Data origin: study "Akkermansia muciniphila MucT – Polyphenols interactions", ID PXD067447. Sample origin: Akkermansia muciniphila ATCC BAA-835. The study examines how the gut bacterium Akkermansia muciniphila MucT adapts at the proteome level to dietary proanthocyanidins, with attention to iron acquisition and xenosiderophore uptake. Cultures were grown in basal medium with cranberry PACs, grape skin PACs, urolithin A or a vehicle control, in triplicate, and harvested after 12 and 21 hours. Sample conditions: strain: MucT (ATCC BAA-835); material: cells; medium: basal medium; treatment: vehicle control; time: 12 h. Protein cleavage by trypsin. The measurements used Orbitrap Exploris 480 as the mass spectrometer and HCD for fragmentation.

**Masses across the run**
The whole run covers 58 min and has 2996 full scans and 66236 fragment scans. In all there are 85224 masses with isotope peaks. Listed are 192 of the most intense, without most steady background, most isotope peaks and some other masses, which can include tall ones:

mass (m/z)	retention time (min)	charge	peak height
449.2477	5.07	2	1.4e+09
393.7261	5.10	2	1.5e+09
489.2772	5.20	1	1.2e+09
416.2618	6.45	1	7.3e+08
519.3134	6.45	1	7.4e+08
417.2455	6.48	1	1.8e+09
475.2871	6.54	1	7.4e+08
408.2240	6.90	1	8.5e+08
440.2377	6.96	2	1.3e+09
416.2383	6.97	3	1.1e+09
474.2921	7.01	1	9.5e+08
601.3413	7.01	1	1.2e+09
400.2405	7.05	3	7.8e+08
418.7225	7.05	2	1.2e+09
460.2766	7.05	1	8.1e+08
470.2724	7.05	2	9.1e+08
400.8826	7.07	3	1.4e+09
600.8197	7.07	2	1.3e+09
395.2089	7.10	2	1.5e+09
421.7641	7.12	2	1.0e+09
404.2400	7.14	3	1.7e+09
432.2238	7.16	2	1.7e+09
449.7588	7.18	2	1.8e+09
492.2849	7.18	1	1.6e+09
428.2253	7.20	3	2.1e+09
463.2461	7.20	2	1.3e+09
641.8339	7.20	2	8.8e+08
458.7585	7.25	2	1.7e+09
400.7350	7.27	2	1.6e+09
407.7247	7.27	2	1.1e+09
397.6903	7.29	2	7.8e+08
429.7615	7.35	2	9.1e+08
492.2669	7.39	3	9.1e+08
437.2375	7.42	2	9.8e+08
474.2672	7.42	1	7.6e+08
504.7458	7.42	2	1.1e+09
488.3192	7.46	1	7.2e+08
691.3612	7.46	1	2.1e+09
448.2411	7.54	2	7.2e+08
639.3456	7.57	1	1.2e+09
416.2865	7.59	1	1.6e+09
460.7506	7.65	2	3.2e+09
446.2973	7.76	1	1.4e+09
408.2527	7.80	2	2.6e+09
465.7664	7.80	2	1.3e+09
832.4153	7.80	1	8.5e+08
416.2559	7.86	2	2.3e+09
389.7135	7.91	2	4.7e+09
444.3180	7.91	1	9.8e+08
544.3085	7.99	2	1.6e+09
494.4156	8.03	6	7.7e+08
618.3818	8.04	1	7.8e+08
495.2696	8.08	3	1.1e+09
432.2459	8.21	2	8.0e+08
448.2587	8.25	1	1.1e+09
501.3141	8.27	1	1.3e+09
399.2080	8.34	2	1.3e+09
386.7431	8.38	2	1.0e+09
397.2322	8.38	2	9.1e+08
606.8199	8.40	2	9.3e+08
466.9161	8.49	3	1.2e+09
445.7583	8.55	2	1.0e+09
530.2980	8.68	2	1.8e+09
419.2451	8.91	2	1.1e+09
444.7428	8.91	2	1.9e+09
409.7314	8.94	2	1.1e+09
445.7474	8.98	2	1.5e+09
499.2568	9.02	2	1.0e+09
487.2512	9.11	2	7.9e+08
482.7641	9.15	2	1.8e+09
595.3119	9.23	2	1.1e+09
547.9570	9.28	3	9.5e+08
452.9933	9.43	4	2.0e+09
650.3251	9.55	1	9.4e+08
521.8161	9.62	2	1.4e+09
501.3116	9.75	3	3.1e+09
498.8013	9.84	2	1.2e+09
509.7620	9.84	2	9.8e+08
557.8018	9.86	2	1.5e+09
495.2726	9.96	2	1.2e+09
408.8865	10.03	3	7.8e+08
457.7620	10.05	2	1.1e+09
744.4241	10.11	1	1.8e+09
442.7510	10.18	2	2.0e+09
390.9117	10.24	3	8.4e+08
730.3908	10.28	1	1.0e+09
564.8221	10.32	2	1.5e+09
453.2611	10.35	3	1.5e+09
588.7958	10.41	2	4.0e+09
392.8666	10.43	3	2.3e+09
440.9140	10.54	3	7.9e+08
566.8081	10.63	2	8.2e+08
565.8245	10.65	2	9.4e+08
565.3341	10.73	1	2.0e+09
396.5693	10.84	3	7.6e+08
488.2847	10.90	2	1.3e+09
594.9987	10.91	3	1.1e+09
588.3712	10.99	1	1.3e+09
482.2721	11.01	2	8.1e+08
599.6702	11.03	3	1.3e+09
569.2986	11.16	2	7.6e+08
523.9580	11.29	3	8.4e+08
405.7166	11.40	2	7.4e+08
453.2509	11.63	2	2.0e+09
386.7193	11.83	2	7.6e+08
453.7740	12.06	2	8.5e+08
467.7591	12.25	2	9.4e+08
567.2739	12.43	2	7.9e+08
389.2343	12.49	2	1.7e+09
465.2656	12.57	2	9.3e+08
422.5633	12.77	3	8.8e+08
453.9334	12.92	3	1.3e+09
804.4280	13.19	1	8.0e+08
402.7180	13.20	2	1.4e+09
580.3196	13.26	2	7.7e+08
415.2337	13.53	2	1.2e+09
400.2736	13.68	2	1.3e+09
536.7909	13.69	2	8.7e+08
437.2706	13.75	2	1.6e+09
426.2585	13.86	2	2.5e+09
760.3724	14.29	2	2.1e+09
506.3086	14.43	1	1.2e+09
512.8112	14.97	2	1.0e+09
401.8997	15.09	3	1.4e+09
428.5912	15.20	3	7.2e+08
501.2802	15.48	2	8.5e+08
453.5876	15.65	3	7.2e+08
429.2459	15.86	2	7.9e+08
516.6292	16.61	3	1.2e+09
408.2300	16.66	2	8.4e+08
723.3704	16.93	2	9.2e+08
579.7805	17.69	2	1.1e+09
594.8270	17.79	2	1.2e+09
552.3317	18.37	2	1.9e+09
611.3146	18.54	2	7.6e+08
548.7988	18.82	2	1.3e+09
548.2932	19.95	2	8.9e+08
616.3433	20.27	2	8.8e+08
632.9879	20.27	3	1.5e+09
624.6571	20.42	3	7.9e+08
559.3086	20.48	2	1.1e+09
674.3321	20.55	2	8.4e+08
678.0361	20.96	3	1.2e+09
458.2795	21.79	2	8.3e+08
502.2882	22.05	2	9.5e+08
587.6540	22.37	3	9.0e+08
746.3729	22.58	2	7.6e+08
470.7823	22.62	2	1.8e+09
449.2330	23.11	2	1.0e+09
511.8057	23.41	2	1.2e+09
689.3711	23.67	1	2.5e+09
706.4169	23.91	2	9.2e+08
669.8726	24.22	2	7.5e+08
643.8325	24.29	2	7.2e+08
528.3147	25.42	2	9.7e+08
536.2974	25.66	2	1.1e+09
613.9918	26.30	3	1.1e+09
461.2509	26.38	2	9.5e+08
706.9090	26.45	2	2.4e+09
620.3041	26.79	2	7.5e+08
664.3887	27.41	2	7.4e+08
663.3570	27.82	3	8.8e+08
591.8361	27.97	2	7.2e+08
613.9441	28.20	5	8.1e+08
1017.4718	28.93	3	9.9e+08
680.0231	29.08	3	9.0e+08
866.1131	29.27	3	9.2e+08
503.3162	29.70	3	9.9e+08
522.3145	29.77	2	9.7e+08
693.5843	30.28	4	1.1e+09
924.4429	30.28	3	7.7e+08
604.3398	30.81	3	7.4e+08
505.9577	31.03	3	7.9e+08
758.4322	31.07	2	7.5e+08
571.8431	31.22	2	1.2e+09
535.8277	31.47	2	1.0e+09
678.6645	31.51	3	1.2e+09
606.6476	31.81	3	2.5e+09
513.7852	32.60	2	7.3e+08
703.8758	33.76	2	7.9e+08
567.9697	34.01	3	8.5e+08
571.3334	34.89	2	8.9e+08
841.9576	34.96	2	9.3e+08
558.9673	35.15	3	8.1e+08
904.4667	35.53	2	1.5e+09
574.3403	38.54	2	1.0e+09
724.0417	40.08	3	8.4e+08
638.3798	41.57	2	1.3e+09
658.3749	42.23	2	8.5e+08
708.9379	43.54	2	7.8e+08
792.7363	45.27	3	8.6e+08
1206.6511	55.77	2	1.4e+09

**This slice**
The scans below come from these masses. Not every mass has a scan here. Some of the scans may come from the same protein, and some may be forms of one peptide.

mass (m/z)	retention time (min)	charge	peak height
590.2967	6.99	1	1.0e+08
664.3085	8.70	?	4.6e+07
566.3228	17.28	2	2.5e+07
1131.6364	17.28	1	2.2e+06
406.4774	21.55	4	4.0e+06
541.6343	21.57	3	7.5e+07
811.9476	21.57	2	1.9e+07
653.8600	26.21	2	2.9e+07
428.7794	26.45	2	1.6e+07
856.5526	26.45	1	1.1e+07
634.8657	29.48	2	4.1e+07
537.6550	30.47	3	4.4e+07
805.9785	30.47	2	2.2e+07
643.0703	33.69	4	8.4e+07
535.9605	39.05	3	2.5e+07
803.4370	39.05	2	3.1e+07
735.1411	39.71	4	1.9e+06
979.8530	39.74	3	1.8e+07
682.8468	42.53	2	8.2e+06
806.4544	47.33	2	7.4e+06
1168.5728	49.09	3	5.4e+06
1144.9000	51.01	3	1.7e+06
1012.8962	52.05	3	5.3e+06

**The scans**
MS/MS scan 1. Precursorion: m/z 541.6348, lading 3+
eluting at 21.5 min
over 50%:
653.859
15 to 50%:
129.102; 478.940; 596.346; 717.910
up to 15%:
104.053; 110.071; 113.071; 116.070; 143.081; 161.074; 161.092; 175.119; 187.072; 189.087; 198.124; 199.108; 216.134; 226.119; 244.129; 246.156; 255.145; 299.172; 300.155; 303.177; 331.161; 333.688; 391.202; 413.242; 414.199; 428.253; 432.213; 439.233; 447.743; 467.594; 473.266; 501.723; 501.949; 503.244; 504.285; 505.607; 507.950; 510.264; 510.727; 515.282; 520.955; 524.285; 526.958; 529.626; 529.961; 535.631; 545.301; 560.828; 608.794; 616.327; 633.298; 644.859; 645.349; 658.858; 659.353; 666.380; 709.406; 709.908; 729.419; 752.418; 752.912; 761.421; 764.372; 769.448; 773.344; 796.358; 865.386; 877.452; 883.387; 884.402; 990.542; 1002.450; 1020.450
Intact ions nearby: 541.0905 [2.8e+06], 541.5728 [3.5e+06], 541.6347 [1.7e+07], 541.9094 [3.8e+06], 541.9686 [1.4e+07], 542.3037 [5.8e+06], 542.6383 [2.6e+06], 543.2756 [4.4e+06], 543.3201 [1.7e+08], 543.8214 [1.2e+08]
Annotation: y11++ at 653.859 | y12++ at 717.910 | y10++ at 596.346 | y12+++ at 478.940 | y13+++ at 507.950 | a2 at 161.092 | y5++ at 333.688 | y13++ at 761.421 | y9++ at 560.828 | y8++ at 504.285 | precursor-H2O+++ at 535.631 | internal SK at 216.134 | b2 at 189.087 | y7-NH3 at 877.452 | y1 at 175.119 | b4 at 432.213 | y7++ at 447.743 | y6-NH3 at 764.372 | b3-NH3 at 300.155 | y4 at 510.264 | y11-NH3++ at 645.349 | y13-NH3++ at 752.912 | internal SK-H2O at 198.124 | b6 at 616.327 | y8-NH3 at 990.542 | b5 at 503.244 | y11-H2O++ at 644.859 | y13-H2O++ at 752.418 | y6++ at 391.202 | internal DA at 187.072 | y7-NH3++ at 439.233 | b7 at 729.419 | internal KDAL at 428.253 | internal KD at 244.129 | b4-H2O at 414.199 | b8-NH3++ at 413.242 | b3-H2O at 299.172 | internal SKD at 331.161
Shortlist:
1) TSKDALILDRYATR (confident)
From: Cell division protein FtsA (Amuc_1101, B2UR42)

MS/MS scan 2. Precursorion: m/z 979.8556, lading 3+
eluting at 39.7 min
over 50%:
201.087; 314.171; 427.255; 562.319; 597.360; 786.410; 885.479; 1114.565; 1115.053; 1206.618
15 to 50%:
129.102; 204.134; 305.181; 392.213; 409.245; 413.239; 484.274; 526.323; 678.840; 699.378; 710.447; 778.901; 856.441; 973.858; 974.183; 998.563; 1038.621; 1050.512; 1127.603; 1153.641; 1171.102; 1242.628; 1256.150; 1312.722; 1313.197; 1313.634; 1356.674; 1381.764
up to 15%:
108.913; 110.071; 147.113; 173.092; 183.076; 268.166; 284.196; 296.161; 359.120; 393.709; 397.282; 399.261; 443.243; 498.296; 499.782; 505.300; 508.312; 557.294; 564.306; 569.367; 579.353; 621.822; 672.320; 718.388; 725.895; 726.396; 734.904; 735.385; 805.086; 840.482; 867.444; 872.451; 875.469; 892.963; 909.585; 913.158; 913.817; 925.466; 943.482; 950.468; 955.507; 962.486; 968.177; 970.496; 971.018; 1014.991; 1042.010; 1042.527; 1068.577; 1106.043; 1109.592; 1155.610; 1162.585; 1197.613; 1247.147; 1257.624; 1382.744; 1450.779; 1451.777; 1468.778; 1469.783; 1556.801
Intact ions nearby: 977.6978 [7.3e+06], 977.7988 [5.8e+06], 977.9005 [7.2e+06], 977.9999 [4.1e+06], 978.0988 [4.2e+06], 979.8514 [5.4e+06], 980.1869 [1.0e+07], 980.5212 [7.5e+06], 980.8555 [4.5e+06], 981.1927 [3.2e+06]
Annotation: y8 at 786.410 | b3 at 314.171 | y9 at 885.479 | y23++ at 1206.618 | b2 at 201.087 | b6 at 597.360 | b4 at 427.255 | y21++ at 1114.565 | y6 at 562.319 | y13 at 1356.674 | precursor-NH3+++ at 974.183 | y7 at 699.378 | y20++ at 1050.512 | b5 at 526.323 | y10 at 998.563 | y24++ at 1256.150 | y4 at 392.213 | y12 at 1242.628 | y22++ at 1171.102 | y11 at 1127.603 | y1-H2O at 129.102 | y15++ at 778.901 | y13++ at 678.840 | b7 at 710.447 | b11 at 1153.641 | precursor-H2O+++ at 973.858 | y2 at 204.134 | y3 at 305.181 | b13 at 1381.764 | b10 at 1038.621 | b4-H2O at 409.245 | y11++ at 564.306 | y21-NH3++ at 1106.043 | b9 at 909.585 | a4 at 399.261 | a2 at 173.092 | b5-H2O at 508.312 | b3-H2O at 296.161 | y23-H2O++ at 1197.613 | y15 at 1556.801 | y14++ at 735.385 | y9++ at 443.243 | b6-H2O at 579.353 | internal AILV at 397.282 | b14-H2O++ 13C at 726.396 | y19++ at 1014.991 | b2-H2O at 183.076 | y10++ at 499.782 | b14 13C at 1469.783 | y22-NH3++ at 1162.585 | y26+++ at 913.158 | a6 at 569.367 | b14-H2O++ at 725.895 | y1 at 147.113 | internal NDE at 359.120 | y25+++ at 875.469 | internal LVA at 284.196 | y12++ at 621.822 | y8++ at 393.709 | y5 at 505.300 | y17++ at 892.963 | y18++ at 950.468 | b14-NH3 at 1451.777 | b18++ at 970.496 | b14 at 1468.778 | y24-H2O++ at 1247.147 | b14++ at 734.904 | y11-H2O at 1109.592 | b14-H2O at 1450.779 | imm H at 110.071
Shortlist:
1) EAILVAIKAEDLDSLNDEIVSHGLSTGK (confident)
From: Cell division protein FtsA (Amuc_1101, B2UR42)

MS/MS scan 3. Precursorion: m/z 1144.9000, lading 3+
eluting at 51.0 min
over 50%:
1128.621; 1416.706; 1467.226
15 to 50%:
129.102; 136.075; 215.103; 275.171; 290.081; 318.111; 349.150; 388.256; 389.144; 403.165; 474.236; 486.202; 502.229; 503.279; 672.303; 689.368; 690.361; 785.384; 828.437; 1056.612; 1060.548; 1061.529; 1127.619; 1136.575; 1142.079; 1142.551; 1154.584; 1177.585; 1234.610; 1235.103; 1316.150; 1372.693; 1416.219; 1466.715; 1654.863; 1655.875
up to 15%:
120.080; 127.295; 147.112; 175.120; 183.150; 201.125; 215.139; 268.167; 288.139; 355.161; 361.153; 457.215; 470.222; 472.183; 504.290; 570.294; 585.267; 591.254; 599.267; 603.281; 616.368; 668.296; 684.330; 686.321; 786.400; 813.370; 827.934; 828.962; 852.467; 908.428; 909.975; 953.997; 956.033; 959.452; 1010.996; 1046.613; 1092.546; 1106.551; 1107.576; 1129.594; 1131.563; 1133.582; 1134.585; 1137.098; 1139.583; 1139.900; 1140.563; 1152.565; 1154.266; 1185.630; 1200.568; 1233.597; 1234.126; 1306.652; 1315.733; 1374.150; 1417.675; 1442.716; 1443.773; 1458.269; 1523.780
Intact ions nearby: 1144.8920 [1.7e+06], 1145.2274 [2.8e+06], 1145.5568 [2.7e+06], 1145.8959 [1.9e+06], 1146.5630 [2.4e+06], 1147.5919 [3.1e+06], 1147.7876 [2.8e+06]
Annotation: b3 at 318.111 | y4 at 388.256 | y10 at 1056.612 | b4 at 389.144 | internal DCAL at 403.165 | y15 13C at 1655.875 | internal DCA at 290.081 | y5 at 503.279 | y1-H2O at 129.102 | y3 at 275.171 | b2 at 215.103 | imm Y at 136.075 | y15 at 1654.863 | a5 at 474.236 | b7-H2O at 672.303 | b8-H2O at 785.384 | b5 at 502.229 | internal YNA at 349.150 | a4 at 361.153 | internal CAL at 288.139 | internal PDEKE at 599.267 | b6-H2O at 585.267 | internal PDEK at 470.222 | y23-H2O++ at 1306.652 | b6 at 603.281 | y15++ at 827.934 | y22++ at 1234.126 | y2-NH3 at 201.125 | y6 at 616.368 | y1 at 147.112
Shortlist:
1) VDCALTSLYNAYVDSYPDEKEPVMLIDIGAK (probable)
From: Cell division protein FtsA (Amuc_1101, B2UR42)

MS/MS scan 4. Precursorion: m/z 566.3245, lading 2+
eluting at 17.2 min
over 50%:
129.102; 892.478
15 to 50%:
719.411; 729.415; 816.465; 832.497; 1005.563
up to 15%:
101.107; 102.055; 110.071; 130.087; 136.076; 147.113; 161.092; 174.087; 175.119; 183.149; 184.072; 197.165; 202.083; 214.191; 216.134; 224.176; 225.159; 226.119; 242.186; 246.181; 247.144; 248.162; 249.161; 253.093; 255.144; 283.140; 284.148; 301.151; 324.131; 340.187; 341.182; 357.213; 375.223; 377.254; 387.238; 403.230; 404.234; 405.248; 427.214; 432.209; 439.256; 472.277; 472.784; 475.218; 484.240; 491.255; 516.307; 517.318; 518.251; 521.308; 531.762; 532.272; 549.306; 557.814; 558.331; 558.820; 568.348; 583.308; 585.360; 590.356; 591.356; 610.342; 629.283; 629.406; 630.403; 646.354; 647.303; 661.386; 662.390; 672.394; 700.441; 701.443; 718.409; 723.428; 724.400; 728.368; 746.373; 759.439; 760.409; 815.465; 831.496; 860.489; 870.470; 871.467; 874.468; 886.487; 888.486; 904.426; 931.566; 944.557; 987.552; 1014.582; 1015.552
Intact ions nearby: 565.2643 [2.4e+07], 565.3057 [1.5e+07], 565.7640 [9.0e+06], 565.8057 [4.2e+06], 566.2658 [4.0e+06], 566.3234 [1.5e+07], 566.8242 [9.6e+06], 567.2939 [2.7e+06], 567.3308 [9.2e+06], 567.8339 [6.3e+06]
Annotation: y1-H2O at 129.102 | b3 at 301.151 | y1 at 147.113 | y8 at 718.409 | b2 at 202.083 | y5-NH3 at 516.307 | y9 at 831.496 | b3-H2O at 283.140 | imm K at 101.107 | y1-NH3 at 130.087 | a2 at 174.087 | y2 at 248.162 | y6 at 590.356 | b2-H2O at 184.072 | precursor-NH3++ at 557.814 | y7 at 661.386
Shortlist:
1) NSVIGAGSVVTK (probable)
From: Acetyltransferase (Amuc_0384, B2UNB1)
Looks chimeric with: DHAAYQKYLHAQVR/3 at m/z 567.29, with y1 at 175.119 | b2 at 253.093 | b3 at 324.131 | y5 at 610.342 | y6 at 723.428 | y7 at 886.487 | y8 at 1014.582

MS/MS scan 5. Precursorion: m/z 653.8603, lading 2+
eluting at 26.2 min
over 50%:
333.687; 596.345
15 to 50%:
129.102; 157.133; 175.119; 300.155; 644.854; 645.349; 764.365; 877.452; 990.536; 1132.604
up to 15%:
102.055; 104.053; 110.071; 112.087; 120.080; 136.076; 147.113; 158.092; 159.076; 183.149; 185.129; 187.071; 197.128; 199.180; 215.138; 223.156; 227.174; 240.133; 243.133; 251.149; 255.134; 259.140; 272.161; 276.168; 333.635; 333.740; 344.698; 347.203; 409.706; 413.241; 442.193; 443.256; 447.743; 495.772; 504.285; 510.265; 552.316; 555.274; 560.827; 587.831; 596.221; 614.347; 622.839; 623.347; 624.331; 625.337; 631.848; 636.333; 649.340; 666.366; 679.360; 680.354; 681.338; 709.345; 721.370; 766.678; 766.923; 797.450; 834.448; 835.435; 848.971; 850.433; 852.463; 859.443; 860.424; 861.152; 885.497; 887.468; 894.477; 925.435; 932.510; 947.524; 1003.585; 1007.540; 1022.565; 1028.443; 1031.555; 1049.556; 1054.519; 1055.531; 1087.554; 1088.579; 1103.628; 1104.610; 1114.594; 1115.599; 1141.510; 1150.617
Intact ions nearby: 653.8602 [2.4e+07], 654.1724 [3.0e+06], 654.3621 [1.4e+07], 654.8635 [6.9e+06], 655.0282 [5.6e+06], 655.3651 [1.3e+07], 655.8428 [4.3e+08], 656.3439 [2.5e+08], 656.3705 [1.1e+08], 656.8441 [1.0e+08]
Against scan 1, the neutral mass is about 316.18 Da lighter. Recurring here: that scan's y1, y4, y5++, y7++, y8++, y9++ and y10++. Moved by the same mass: that scan's b5 to 187.071 (b2 here), b6 to 300.155 (b3 here), b7 to 413.241 (b4 here).
Annotation: y10++ at 596.345 | y5++ at 333.687 | y7-NH3 at 877.452 | b3 at 300.155 | y1 at 175.119 | precursor-NH3++ at 645.349 | y8-NH3 at 990.536 | y6-NH3 at 764.365 | internal AL-CO at 157.133 | precursor-H2O++ at 644.854 | b10 at 1132.604 | b2 at 187.071 | b4 at 413.241 | y4 at 510.265 | b9 at 1031.555 | a10 at 1104.610 | y5 at 666.366 | internal AL at 185.129 | a2 at 159.076 | y5-NH3 at 649.340 | y9++ at 560.827 | y9-NH3 at 1103.628 | internal LI-CO at 199.180 | y1-NH3 at 158.092 | y8++ at 504.285 | y2-NH3 at 259.140 | y3 at 347.203 | y8-NH3++ at 495.772 | y7++ at 447.743 | y7 at 894.477 | internal LI at 227.174 | imm R-NH3 at 112.087 | b7 at 797.450 | a3 at 272.161 | imm Y at 136.076 | y2 at 276.168 | b10-H2O 13C at 1115.599 | y10-NH3++ at 587.831 | b10-H2O at 1114.594 | y9-NH3++ at 552.316
Shortlist:
1) DALILDRYATR (confident)
From: Cell division protein FtsA (Amuc_1101, B2UR42)

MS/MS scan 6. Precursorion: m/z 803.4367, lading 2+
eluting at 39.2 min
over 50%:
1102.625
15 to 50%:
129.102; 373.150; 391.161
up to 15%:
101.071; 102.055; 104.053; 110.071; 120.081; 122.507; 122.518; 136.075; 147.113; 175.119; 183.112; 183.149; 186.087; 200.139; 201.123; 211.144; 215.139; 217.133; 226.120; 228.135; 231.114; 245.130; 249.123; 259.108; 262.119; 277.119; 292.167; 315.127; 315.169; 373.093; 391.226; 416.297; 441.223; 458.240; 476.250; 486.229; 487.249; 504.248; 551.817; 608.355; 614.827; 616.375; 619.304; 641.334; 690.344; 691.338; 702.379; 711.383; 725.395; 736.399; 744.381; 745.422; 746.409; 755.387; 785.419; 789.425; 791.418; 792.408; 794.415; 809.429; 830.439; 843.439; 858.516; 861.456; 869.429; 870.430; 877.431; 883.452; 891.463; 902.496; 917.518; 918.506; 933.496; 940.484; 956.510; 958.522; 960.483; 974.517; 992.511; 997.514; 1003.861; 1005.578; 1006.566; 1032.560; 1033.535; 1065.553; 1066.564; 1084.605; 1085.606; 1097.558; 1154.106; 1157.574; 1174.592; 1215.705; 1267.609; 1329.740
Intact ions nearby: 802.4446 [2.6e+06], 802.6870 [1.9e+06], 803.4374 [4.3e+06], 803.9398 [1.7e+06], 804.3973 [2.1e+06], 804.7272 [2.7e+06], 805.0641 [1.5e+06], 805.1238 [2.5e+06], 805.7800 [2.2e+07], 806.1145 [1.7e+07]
Annotation: y9 at 1102.625 | b3 at 391.161 | y1-H2O at 129.102 | b3-H2O at 373.150 | y9++ at 551.817 | b2 at 277.119 | imm F at 120.081 | internal NI-CO at 200.139 | b2-H2O at 259.108 | y6 at 745.422 | a4 at 476.250 | y8 at 1005.578 | a2 at 249.123 | precursor-H2O++ at 794.415 | y7 at 858.516 | b4 at 504.248 | y9-NH3 at 1085.606 | y5 at 616.375 | a1 at 102.055 | y10 at 1215.705 | b7-H2O at 843.439 | y11 at 1329.740 | y10++ at 608.355 | y1 at 147.113 | y9-H2O at 1084.605 | internal PF-CO at 217.133 | internal IP-CO at 183.149 | internal PF at 245.130 | internal NI at 228.135 | b4-H2O at 486.229 | y3 at 416.297 | internal IP at 211.144 | b7 at 861.456 | internal FN at 262.119
Shortlist:
1) EFNIPFLEAERLK (confident)
From: Cell division protein FtsA (Amuc_1101, B2UR42)

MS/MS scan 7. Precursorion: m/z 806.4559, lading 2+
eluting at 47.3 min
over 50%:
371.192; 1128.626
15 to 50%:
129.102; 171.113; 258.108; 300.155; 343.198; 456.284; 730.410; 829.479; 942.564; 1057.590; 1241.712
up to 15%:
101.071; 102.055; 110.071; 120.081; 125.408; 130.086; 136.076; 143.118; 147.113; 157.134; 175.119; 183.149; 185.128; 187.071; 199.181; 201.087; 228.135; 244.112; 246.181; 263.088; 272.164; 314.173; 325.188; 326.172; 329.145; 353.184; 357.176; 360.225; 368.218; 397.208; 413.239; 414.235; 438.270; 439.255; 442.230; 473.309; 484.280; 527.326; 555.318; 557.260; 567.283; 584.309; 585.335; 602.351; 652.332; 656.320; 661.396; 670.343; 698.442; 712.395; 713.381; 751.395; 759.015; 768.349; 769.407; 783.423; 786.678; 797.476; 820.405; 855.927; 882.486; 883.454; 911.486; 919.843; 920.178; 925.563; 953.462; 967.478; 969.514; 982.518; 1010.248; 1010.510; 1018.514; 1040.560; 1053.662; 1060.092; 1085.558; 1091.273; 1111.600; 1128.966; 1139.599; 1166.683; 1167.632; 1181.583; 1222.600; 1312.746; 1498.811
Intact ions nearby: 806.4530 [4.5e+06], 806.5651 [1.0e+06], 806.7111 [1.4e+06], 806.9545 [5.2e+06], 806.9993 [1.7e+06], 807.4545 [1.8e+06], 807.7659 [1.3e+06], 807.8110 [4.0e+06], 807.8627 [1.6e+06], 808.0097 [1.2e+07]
Annotation: y10 at 1128.626 | b4 at 371.192 | y9 at 1057.590 | internal QE at 258.108 | y7 at 829.479 | y11 at 1241.712 | b3 at 300.155 | y6 at 730.410 | y1-H2O at 129.102 | y8 at 942.564 | y4-NH3 at 456.284 | b2 at 171.113 | y3-NH3 at 343.198 | y3 at 360.225 | y12 at 1312.746 | y4 at 473.309 | y5 at 602.351 | b7 at 670.343 | internal EA at 201.087 | b5 at 484.280 | imm Q at 101.071 | y14 at 1498.811 | y6-NH3 at 713.381 | y1 at 147.113 | a2 at 143.118 | b8 at 783.423 | internal AI-CO at 157.134 | internal GE at 187.071 | imm E at 102.055 | y6-H2O at 712.395 | internal AI at 185.128 | b9 at 882.486 | b6 at 555.318 | y2 at 246.181 | b7-H2O at 652.332 | internal VQ at 228.135 | b11 at 1139.599 | b4-H2O at 353.184 | y10-NH3 at 1111.600 | a3 at 272.164 | y1-NH3 at 130.086 | internal IADL at 413.239 | internal EAI at 314.173 | internal VQE at 357.176 | y9-NH3 at 1040.560
Shortlist:
1) IGEAIADLVQELNVK (confident)
From: Cell division protein FtsA (Amuc_1101, B2UR42)

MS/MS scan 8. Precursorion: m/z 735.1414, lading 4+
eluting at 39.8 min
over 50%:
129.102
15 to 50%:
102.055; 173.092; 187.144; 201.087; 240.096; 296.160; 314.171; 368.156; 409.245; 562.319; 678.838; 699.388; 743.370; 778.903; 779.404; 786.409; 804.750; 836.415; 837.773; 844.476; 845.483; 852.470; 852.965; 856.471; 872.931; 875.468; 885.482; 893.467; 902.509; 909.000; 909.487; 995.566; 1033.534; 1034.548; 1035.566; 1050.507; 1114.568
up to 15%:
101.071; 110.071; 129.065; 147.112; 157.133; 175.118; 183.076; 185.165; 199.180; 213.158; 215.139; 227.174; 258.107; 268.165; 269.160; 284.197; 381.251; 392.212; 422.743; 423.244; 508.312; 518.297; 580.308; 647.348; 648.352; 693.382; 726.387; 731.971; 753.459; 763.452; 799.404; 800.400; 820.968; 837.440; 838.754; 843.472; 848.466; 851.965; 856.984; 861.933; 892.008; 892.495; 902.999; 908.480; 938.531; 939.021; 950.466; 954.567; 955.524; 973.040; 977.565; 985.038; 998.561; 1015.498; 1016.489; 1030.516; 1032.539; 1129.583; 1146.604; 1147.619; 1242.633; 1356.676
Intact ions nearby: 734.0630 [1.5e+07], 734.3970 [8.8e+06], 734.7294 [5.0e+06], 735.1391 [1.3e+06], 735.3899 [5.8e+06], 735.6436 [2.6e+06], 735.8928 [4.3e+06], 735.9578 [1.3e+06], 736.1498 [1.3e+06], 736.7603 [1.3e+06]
The same neutral mass as scan 2, in a different charge state and at about the same time. Recurring here: that scan's y12, y13, y13++, y15++, y18++, y20++, y21++ and y25+++.
Annotation: y1-H2O at 129.102 | b2 at 201.087 | y8 at 786.409 | y23+++ at 804.750 | y24+++ at 837.773 | y9 at 885.482 | y20++ at 1050.507 | y25+++ at 875.468 | b3 at 314.171 | y21+++ at 743.370 | b4-H2O at 409.245 | y13++ at 678.838 | y7 at 699.388 | a2 at 173.092 | y15++ 13C at 779.404 | y16++ at 836.415 | a1 at 102.055 | y6 at 562.319 | y15++ at 778.903 | y21++ at 1114.568 | b3-H2O at 296.160 | imm H at 110.071 | y10 at 998.561 | b2-H2O at 183.076 | b16++ at 848.466 | y13 at 1356.676 | y4 at 392.212 | b14-NH3++ at 726.387 | internal LVA at 284.197 | b5-H2O at 508.312 | y1 at 147.112 | y18++ at 950.466 | y12 at 1242.633
Shortlist:
1) EAILVAIKAEDLDSLNDEIVSHGLSTGK (confident)
From: Cell division protein FtsA (Amuc_1101, B2UR42)

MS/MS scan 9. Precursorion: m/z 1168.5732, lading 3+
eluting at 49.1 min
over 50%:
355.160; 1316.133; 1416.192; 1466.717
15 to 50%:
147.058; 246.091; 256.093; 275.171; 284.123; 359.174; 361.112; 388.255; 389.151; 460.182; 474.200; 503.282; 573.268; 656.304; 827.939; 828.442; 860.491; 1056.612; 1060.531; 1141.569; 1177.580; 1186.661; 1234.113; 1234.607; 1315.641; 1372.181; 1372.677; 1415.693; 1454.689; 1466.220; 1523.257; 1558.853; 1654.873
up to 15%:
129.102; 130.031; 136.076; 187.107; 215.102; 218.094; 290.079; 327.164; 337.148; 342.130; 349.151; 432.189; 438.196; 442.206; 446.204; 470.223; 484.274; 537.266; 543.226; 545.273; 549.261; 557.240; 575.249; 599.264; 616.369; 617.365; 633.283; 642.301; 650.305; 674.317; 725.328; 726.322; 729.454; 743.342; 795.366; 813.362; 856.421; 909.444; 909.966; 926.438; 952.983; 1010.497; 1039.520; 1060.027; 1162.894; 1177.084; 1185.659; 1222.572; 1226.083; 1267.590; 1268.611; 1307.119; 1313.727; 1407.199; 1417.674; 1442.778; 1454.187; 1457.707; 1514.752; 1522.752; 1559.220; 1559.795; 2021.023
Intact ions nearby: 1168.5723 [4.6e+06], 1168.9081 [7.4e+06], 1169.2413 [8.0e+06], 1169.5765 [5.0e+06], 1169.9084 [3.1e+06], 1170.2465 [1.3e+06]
Compared with scan 3, this peptide measures about 71.02 Da heavier. Shared peaks include scan 3's y3, y4, y5, y6, y10, y15, y15++ and y22++. Shifted by that mass: that scan's b6 to 674.317.
Annotation: y23++ 13C at 1316.133 | b13-H2O at 1466.717 | y25++ 13C at 1416.192 | y22++ 13C at 1234.607 | y10 at 1056.612 | y4 at 388.255 | b3 at 389.151 | y24++ 13C at 1372.677 | y23++ at 1315.641 | y15 at 1654.873 | y15++ 13C at 828.442 | b4 at 460.182 | y5 at 503.282 | y26++ at 1466.220 | b5 at 573.268 | internal C[Propionamide]AL at 359.174 | y15++ at 827.939 | internal DC[Propionamide]AL at 474.200 | y21++ 13C at 1177.580 | y3 at 275.171 | y25++ at 1415.693 | internal C[Propionamide]A at 246.091 | y22++ at 1234.113 | y19++ 13C at 1060.531 | y20++ at 1141.569 | b6-H2O at 656.304 | y24++ at 1372.181 | y8 at 860.491 | y11 13C at 1186.661 | y18++ at 1010.497 | y11 at 1185.659 | b7-H2O at 743.342 | y13 at 1442.778 | y21++ at 1177.084 | b8-H2O at 856.421 | b6 at 674.317 | y7 at 729.454 | b2 at 215.102 | imm Y at 136.076 | y19++ at 1060.027 | a5 at 545.273 | y17++ at 952.983 | y6 at 616.369 | y27++ at 1522.752 | precursor-NH3+++ at 1162.894 | internal PDEK at 470.223 | internal YNA at 349.151 | y26-NH3++ at 1457.707 | y23-NH3++ at 1307.119 | y12 at 1313.727 | internal DC[Propionamide] at 290.079 | y1-H2O at 129.102 | internal PDE at 342.130 | internal C[Propionamide]A-CO at 218.094 | internal PDEKE at 599.264 | b11 at 1222.572 | a2 at 187.107 | y25-NH3++ at 1407.199 | a4 at 432.189
Shortlist:
1) VDC[Propionamide]ALTSLYNAYVDSYPDEKEPVMLIDIGAK (probable)
From: Cell division protein FtsA (Amuc_1101, B2UR42)

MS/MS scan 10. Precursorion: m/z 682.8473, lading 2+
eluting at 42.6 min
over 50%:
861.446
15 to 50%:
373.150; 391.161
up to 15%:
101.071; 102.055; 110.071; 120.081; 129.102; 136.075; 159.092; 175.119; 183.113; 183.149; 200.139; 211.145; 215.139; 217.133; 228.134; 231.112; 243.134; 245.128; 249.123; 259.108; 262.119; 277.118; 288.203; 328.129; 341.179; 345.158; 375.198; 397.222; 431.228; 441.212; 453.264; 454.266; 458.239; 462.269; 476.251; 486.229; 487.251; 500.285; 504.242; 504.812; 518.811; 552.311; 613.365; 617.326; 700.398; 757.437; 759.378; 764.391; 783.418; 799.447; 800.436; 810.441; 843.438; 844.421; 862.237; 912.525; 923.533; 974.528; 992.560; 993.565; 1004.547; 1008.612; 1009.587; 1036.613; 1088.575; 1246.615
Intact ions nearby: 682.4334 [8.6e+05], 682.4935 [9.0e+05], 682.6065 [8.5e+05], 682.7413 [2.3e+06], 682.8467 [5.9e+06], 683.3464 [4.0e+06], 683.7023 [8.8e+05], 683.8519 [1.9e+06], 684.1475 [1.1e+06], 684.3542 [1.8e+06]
Against scan 6, this peptide measures about 241.18 Da lighter. Shared peaks include scan 6's b2, b3, b4 and b7. Shifted by that mass, divided by the ion's charge: that scan's y3 to 175.119 (y1 here), y5 to 375.198 (y3 here), y7 to 617.326 (y5 here), y8 to 764.391 (y6 here), y9++ to 431.228 (y7++ here).
Annotation: b7 at 861.446 | b3-H2O at 373.150 | b3 at 391.161 | b2 at 277.118 | y9 at 1088.575 | a2 at 249.123 | b2-H2O at 259.108 | y7++ at 431.228 | y6 at 764.391 | y8 at 974.528 | internal NI-CO at 200.139 | y1 at 175.119 | b4 at 504.242 | imm F at 120.081 | y3 at 375.198 | y5 at 617.326 | a4 at 476.251 | b7-NH3 at 844.421 | internal FN at 262.119 | a1 at 102.055 | internal IP-CO at 183.149 | internal IP at 211.145 | internal LE-CO at 215.139 | internal NI at 228.134 | internal PF at 245.128 | b4-H2O at 486.229 | internal PF-CO at 217.133 | internal LE at 243.134 | b7-H2O at 843.438
Shortlist:
1) EFNIPFLEAER (confident)
From: Cell division protein FtsA (Amuc_1101, B2UR42)

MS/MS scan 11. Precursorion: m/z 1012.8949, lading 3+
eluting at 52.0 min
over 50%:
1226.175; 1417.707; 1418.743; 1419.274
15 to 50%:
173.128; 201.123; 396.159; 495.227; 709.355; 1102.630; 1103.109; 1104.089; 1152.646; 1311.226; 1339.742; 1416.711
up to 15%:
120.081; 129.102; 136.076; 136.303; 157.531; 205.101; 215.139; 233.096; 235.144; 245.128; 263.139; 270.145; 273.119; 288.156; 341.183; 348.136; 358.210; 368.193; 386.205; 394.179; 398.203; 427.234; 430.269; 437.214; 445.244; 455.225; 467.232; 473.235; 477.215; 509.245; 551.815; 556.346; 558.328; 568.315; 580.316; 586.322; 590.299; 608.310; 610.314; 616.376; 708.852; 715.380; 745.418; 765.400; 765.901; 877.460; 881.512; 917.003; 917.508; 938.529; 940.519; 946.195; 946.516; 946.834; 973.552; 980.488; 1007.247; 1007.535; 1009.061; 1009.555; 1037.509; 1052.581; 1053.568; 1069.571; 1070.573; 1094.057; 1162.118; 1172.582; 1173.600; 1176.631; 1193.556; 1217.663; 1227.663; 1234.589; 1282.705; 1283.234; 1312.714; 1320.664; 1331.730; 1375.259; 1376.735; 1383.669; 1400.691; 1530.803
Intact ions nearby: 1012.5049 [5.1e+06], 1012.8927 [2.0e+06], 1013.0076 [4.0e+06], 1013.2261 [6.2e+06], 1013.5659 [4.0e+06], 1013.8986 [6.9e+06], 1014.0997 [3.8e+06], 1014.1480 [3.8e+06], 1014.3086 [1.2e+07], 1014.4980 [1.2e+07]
Against scan 6, the neutral mass is about 1430.80 Da heavier. The peaks in common include scan 6's y5, y6, y9 and y9++.
Annotation: y21++ at 1226.175 | a2 at 173.128 | y24++ at 1339.742 | y19++ at 1103.109 | y9 at 1102.630 | y20++ at 1152.646 | b2 at 201.123 | y23++ at 1311.226 | y25++ at 1375.259 | b6-H2O at 455.225 | y9++ at 551.815 | y22++ at 1282.705 | y18++ at 1052.581 | b3-H2O at 270.145 | b3 at 288.156 | b4-H2O at 341.183 | internal IPF at 358.210 | a7 at 558.328 | internal SAGG at 273.119 | y17++ 13C at 1009.555 | b7-H2O at 568.315 | y11-NH3 at 1312.714 | b20-H2O++ at 1007.535 | y15++ 13C at 917.508 | b6 at 473.235 | y1-H2O at 129.102 | y16++ at 973.552 | imm F at 120.081 | b7 at 586.322 | b8-H2O at 715.380 | b5-H2O at 398.203 | y17++ at 1009.061 | y21-NH3++ at 1217.663 | y5 at 616.376 | y15++ at 917.003 | y6 at 745.418
Shortlist:
1) SISAGGIFVTSAIAREFNIPFLEAERLK (confident)
From: Cell division protein FtsA (Amuc_1101, B2UR42)

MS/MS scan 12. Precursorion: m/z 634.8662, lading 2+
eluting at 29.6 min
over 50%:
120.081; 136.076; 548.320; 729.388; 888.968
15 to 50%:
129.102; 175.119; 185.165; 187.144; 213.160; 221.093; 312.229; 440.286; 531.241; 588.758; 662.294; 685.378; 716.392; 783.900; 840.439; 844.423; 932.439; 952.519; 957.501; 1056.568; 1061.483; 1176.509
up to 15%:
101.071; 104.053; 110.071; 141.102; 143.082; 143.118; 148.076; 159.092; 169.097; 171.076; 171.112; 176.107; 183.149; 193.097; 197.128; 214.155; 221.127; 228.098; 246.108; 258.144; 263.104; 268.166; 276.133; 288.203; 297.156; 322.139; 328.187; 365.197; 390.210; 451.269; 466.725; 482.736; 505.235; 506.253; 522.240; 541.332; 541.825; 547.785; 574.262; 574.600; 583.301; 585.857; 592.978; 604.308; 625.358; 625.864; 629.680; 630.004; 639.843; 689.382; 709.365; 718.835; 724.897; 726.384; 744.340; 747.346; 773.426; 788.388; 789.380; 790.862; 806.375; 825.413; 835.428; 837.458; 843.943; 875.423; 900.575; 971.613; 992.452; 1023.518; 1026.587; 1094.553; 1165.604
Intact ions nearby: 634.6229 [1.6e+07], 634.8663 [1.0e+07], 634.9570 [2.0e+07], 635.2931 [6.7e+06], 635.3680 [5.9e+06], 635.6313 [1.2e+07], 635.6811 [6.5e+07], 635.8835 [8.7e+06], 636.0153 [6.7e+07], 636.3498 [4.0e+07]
Annotation: y7 at 729.388 | y8 at 844.423 | b2 at 213.160 | a2 at 185.165 | y9 at 957.501 | y10 at 1056.568 | y1 at 175.119 | b3 at 312.229 | precursor-H2O++ at 625.864 | internal VLD at 328.187 | y7++ at 365.197 | y2 at 288.203
Shortlist:
1) LVVLDPSAEGLR (confident)
From: Cell division protein FtsA (Amuc_1101, B2UR42)
Looks chimeric with: FTSARQDWPAVIAAADKYRENK/4 at m/z 635.08, with y5 at 709.365 | b7 at 806.375 | y6 at 837.458 | b8 at 992.452 | y8 at 1023.518 | y9 at 1094.553

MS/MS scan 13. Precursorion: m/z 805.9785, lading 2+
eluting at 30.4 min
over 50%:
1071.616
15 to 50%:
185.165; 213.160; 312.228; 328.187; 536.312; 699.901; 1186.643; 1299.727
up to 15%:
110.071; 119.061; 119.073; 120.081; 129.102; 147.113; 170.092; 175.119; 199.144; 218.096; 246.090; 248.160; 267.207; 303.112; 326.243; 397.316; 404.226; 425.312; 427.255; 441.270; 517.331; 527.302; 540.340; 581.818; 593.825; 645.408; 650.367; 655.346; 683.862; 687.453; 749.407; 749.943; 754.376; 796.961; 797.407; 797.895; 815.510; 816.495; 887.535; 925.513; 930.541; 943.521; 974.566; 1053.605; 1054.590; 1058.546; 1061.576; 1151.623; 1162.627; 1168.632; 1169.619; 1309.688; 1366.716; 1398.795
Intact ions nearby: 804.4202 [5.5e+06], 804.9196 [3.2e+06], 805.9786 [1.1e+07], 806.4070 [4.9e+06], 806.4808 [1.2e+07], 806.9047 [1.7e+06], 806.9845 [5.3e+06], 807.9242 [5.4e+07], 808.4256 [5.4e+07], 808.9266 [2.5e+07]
Compared with scan 12, this peptide measures about 342.22 Da heavier. The peaks in common include that scan's b2 and b3. Shifted by that mass, divided by the ion's charge: that scan's y7 to 1071.616 (y10 here), y7++ to 536.312 (y10++ here), y8 to 1186.643 (y11 here), y9 to 1299.727 (y12 here), y10 to 1398.795 (y13 here).
Annotation: y10 at 1071.616 | b2 at 213.160 | y10++ at 536.312 | y11 at 1186.643 | b3 at 312.228 | a2 at 185.165 | y12 at 1299.727 | y13++ at 699.901 | internal VLD at 328.187 | y13 at 1398.795 | y11++ at 593.825 | b5 at 540.340 | y12++ at 650.367 | y6 at 687.453 | y9 at 974.566 | y7 at 816.495 | internal VVLD at 427.255 | b4 at 425.312 | y8 at 887.535 | y10-H2O at 1053.605 | y1-H2O at 129.102 | a4 at 397.316 | y10-NH3 at 1054.590 | y10-H2O++ at 527.302 | internal VV at 199.144 | y11-NH3 at 1169.619 | y11-H2O at 1168.632 | y1 at 147.113 | y2 at 248.160
Shortlist:
1) LVVLDPSAEGLRLTK (confident)
From: Cell division protein FtsA (Amuc_1101, B2UR42)
Looks chimeric with: NMGFTMDGLKITQR/2 at m/z 806.41, with y1 at 175.119 | b2 at 246.090 | b3 at 303.112 | y3 at 404.226 | y5 at 645.408 | y7 at 815.510 | y8 at 930.541 | y9 at 1061.576 | y10 at 1162.627 | y11 at 1309.688 | y12 at 1366.716

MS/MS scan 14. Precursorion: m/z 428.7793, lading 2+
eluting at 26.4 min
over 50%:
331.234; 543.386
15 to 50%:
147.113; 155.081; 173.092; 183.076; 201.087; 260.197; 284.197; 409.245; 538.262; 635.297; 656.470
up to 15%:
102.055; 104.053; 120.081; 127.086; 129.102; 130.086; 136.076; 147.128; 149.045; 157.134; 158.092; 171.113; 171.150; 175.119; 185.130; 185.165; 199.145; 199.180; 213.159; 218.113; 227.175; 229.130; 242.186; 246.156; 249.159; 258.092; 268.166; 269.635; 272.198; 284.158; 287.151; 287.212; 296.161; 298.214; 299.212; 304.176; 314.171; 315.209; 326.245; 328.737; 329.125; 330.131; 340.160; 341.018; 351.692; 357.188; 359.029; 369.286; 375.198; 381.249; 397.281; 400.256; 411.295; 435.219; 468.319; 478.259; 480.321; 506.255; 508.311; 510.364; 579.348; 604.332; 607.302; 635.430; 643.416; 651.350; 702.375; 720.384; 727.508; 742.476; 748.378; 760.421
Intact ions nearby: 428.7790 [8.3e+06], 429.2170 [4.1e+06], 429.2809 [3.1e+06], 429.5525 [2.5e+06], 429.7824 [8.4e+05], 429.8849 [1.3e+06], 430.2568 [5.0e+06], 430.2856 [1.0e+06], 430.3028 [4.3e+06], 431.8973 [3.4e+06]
Relative to scan 8, this peptide measures about 2080.99 Da lighter. Recurring here: scan 8's b2, b3 and y1.
Annotation: y5 at 543.386 | y3 at 331.234 | y6 at 656.470 | y1 at 147.113 | internal LVA at 284.197 | y2 at 260.197 | a2 at 173.092 | b2 at 201.087 | b2-H2O at 183.076 | b4-H2O at 409.245 | b3-H2O at 296.161 | internal AILV at 397.281 | a1 at 102.055 | y1-H2O at 129.102 | y1-NH3 at 130.086 | internal IL at 227.175 | internal AI-CO at 157.134 | internal IL-CO at 199.180 | internal LV at 213.159 | internal LV-CO at 185.165 | y7 at 727.508 | internal ILV at 326.245 | b5-H2O at 508.311 | internal AI at 185.130 | y6++ at 328.737 | internal VA at 171.113 | b3 at 314.171 | y5++ at 272.198 | internal AIL at 298.214 | y2-H2O at 242.186 | b6-H2O at 579.348
Shortlist:
1) EAILVAIK (confident)
From: Cell division protein FtsA (Amuc_1101, B2UR42)
Looks chimeric with: FRMAELYEAR/3 at m/z 429.22, with y1 at 175.119 | y2 at 246.156 | b2 at 304.176 | y3 at 375.198 | b3 at 435.219 | b4 at 506.255 | y4 at 538.262 | b5 at 635.297 | y5 at 651.350 | b6 at 748.378

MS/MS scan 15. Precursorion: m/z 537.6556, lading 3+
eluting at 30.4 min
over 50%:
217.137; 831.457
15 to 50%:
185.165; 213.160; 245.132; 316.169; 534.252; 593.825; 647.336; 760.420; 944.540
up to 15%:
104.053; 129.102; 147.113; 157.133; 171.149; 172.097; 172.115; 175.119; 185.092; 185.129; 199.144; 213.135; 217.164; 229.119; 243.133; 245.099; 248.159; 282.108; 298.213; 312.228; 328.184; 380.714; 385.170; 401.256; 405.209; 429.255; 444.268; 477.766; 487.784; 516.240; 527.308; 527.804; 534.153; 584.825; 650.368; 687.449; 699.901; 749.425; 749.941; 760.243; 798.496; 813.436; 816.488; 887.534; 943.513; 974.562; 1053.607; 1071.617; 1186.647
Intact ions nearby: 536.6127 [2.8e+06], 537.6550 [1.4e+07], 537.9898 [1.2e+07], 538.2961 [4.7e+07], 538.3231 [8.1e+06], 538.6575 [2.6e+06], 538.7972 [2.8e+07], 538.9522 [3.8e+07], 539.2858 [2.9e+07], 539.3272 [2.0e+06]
Same neutral mass as scan 13, in a different charge state and at about the same time. The peaks in common include scan 13's y7, y8, y9, y10, y11, y11++, y12++ and y13++.
Annotation: a2 at 185.165 | b2 at 213.160 | y11++ at 593.825 | y10 at 1071.617 | y13++ at 699.901 | y12++ at 650.368 | y6 at 687.449 | y7 at 816.488 | y8 at 887.534 | y11 at 1186.647 | internal VLD at 328.184 | b3 at 312.228 | y9 at 974.562 | y10-NH3++ at 527.804 | y10-H2O++ at 527.308 | y9++ at 487.784 | y1-H2O at 129.102 | y11-H2O++ at 584.825 | y1 at 147.113 | y2 at 248.159 | y8++ at 444.268 | y10-H2O at 1053.607 | internal PSAE at 385.170
Shortlist:
1) LVVLDPSAEGLRLTK (confident)
From: Cell division protein FtsA (Amuc_1101, B2UR42)
Looks chimeric with: MLALLETER/2 at m/z 538.29, with y1 at 175.119 | b2 at 245.132 | b3 at 316.169 | y3 at 405.209 | b4 at 429.255 | y4 at 534.252 | y5 at 647.336 | y6 at 760.420 | y7 at 831.457 | y8 at 944.540

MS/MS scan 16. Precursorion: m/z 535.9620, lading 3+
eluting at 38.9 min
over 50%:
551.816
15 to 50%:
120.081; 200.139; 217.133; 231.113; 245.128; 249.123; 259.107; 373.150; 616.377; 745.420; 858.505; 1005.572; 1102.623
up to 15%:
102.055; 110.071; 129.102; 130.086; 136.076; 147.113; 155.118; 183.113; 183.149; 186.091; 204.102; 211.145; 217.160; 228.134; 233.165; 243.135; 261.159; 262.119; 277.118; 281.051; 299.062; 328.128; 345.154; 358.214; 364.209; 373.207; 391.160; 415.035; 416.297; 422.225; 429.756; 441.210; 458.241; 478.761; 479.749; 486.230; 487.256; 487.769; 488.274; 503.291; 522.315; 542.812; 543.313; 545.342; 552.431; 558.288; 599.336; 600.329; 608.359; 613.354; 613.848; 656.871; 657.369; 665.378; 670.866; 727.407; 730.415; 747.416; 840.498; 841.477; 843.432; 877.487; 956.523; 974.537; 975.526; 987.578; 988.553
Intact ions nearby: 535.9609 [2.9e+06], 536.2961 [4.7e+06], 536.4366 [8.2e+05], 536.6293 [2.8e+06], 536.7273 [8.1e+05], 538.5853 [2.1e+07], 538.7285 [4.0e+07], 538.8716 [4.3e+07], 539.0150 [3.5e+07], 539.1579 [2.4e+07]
The same neutral mass as scan 6, in a different charge state and at about the same time. The peaks in common include that scan's y3, y5, y6, y7, y8, y9, y9++ and y10++.
Annotation: y9++ at 551.816 | b3-H2O at 373.150 | y7 at 858.505 | y6 at 745.420 | internal PF-CO at 217.133 | internal PF at 245.128 | imm F at 120.081 | y3-NH3++ at 200.139 | y5 at 616.377 | y8 at 1005.572 | a2 at 249.123 | y9 at 1102.623 | b2-H2O at 259.107 | y8++ at 503.291 | internal IPF at 358.214 | y10++ at 608.359 | y7++ at 429.756 | b3 at 391.160 | y4 at 545.342 | a1 at 102.055 | y3 at 416.297 | internal FN at 262.119 | internal FL-CO at 233.165 | internal PFLE at 487.256 | b2 at 277.118 | y9-H2O++ 13C at 543.313 | y6-H2O at 727.407 | y1-H2O at 129.102 | y9-H2O++ at 542.812 | b4-H2O at 486.230 | internal NI at 228.134 | y1 at 147.113 | y11++ at 665.378 | y7-NH3 at 841.477 | y11-NH3++ 13C at 657.369 | y6-H2O++ at 364.209 | y11-NH3++ at 656.871 | y8-NH3 at 988.553 | b7-H2O at 843.432 | internal LE at 243.135 | internal IP-CO at 183.149 | internal FL at 261.159 | y7-H2O at 840.498 | y1-NH3 at 130.086 | internal IP at 211.145 | internal PFLEA at 558.288
Shortlist:
1) EFNIPFLEAERLK (confident)
From: Cell division protein FtsA (Amuc_1101, B2UR42)

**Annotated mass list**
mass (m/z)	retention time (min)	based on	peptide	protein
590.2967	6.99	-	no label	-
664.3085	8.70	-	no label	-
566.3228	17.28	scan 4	NSVIGAGSVVTK	Acetyltransferase (B2UNB1)
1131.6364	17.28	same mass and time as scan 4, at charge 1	NSVIGAGSVVTK	Acetyltransferase (B2UNB1)
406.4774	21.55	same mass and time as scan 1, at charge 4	TSKDALILDRYATR	Cell division protein FtsA (B2UR42)
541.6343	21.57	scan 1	TSKDALILDRYATR	Cell division protein FtsA (B2UR42)
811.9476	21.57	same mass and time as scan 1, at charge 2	TSKDALILDRYATR	Cell division protein FtsA (B2UR42)
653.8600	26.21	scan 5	DALILDRYATR	Cell division protein FtsA (B2UR42)
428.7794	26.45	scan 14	EAILVAIK	Cell division protein FtsA (B2UR42)
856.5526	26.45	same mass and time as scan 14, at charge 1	EAILVAIK	Cell division protein FtsA (B2UR42)
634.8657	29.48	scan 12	LVVLDPSAEGLR	Cell division protein FtsA (B2UR42)
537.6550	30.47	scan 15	LVVLDPSAEGLRLTK	Cell division protein FtsA (B2UR42)
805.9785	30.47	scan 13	LVVLDPSAEGLRLTK	Cell division protein FtsA (B2UR42)
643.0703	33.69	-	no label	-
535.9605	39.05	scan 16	EFNIPFLEAERLK	Cell division protein FtsA (B2UR42)
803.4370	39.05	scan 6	EFNIPFLEAERLK	Cell division protein FtsA (B2UR42)
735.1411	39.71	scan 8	EAILVAIKAEDLDSLNDEIVSHGLSTGK	Cell division protein FtsA (B2UR42)
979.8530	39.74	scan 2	EAILVAIKAEDLDSLNDEIVSHGLSTGK	Cell division protein FtsA (B2UR42)
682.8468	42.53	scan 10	EFNIPFLEAER	Cell division protein FtsA (B2UR42)
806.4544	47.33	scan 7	IGEAIADLVQELNVK	Cell division protein FtsA (B2UR42)
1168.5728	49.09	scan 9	VDC[Propionamide]ALTSLYNAYVDSYPDEKEPVMLIDIGAK	Cell division protein FtsA (B2UR42)
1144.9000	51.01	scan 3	VDCALTSLYNAYVDSYPDEKEPVMLIDIGAK	Cell division protein FtsA (B2UR42)
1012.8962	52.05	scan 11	SISAGGIFVTSAIAREFNIPFLEAERLK	Cell division protein FtsA (B2UR42)

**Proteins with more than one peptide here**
- Scans 1, 2, 3, 5, 6, 7, 8, 9, 10, 11, 12, 13, 14, 15 and 16: 11 peptides of Cell division protein FtsA (Amuc_1101, B2UR42). These scans cover residues 7-50, 112-170 and 186-213 of its 594 residues.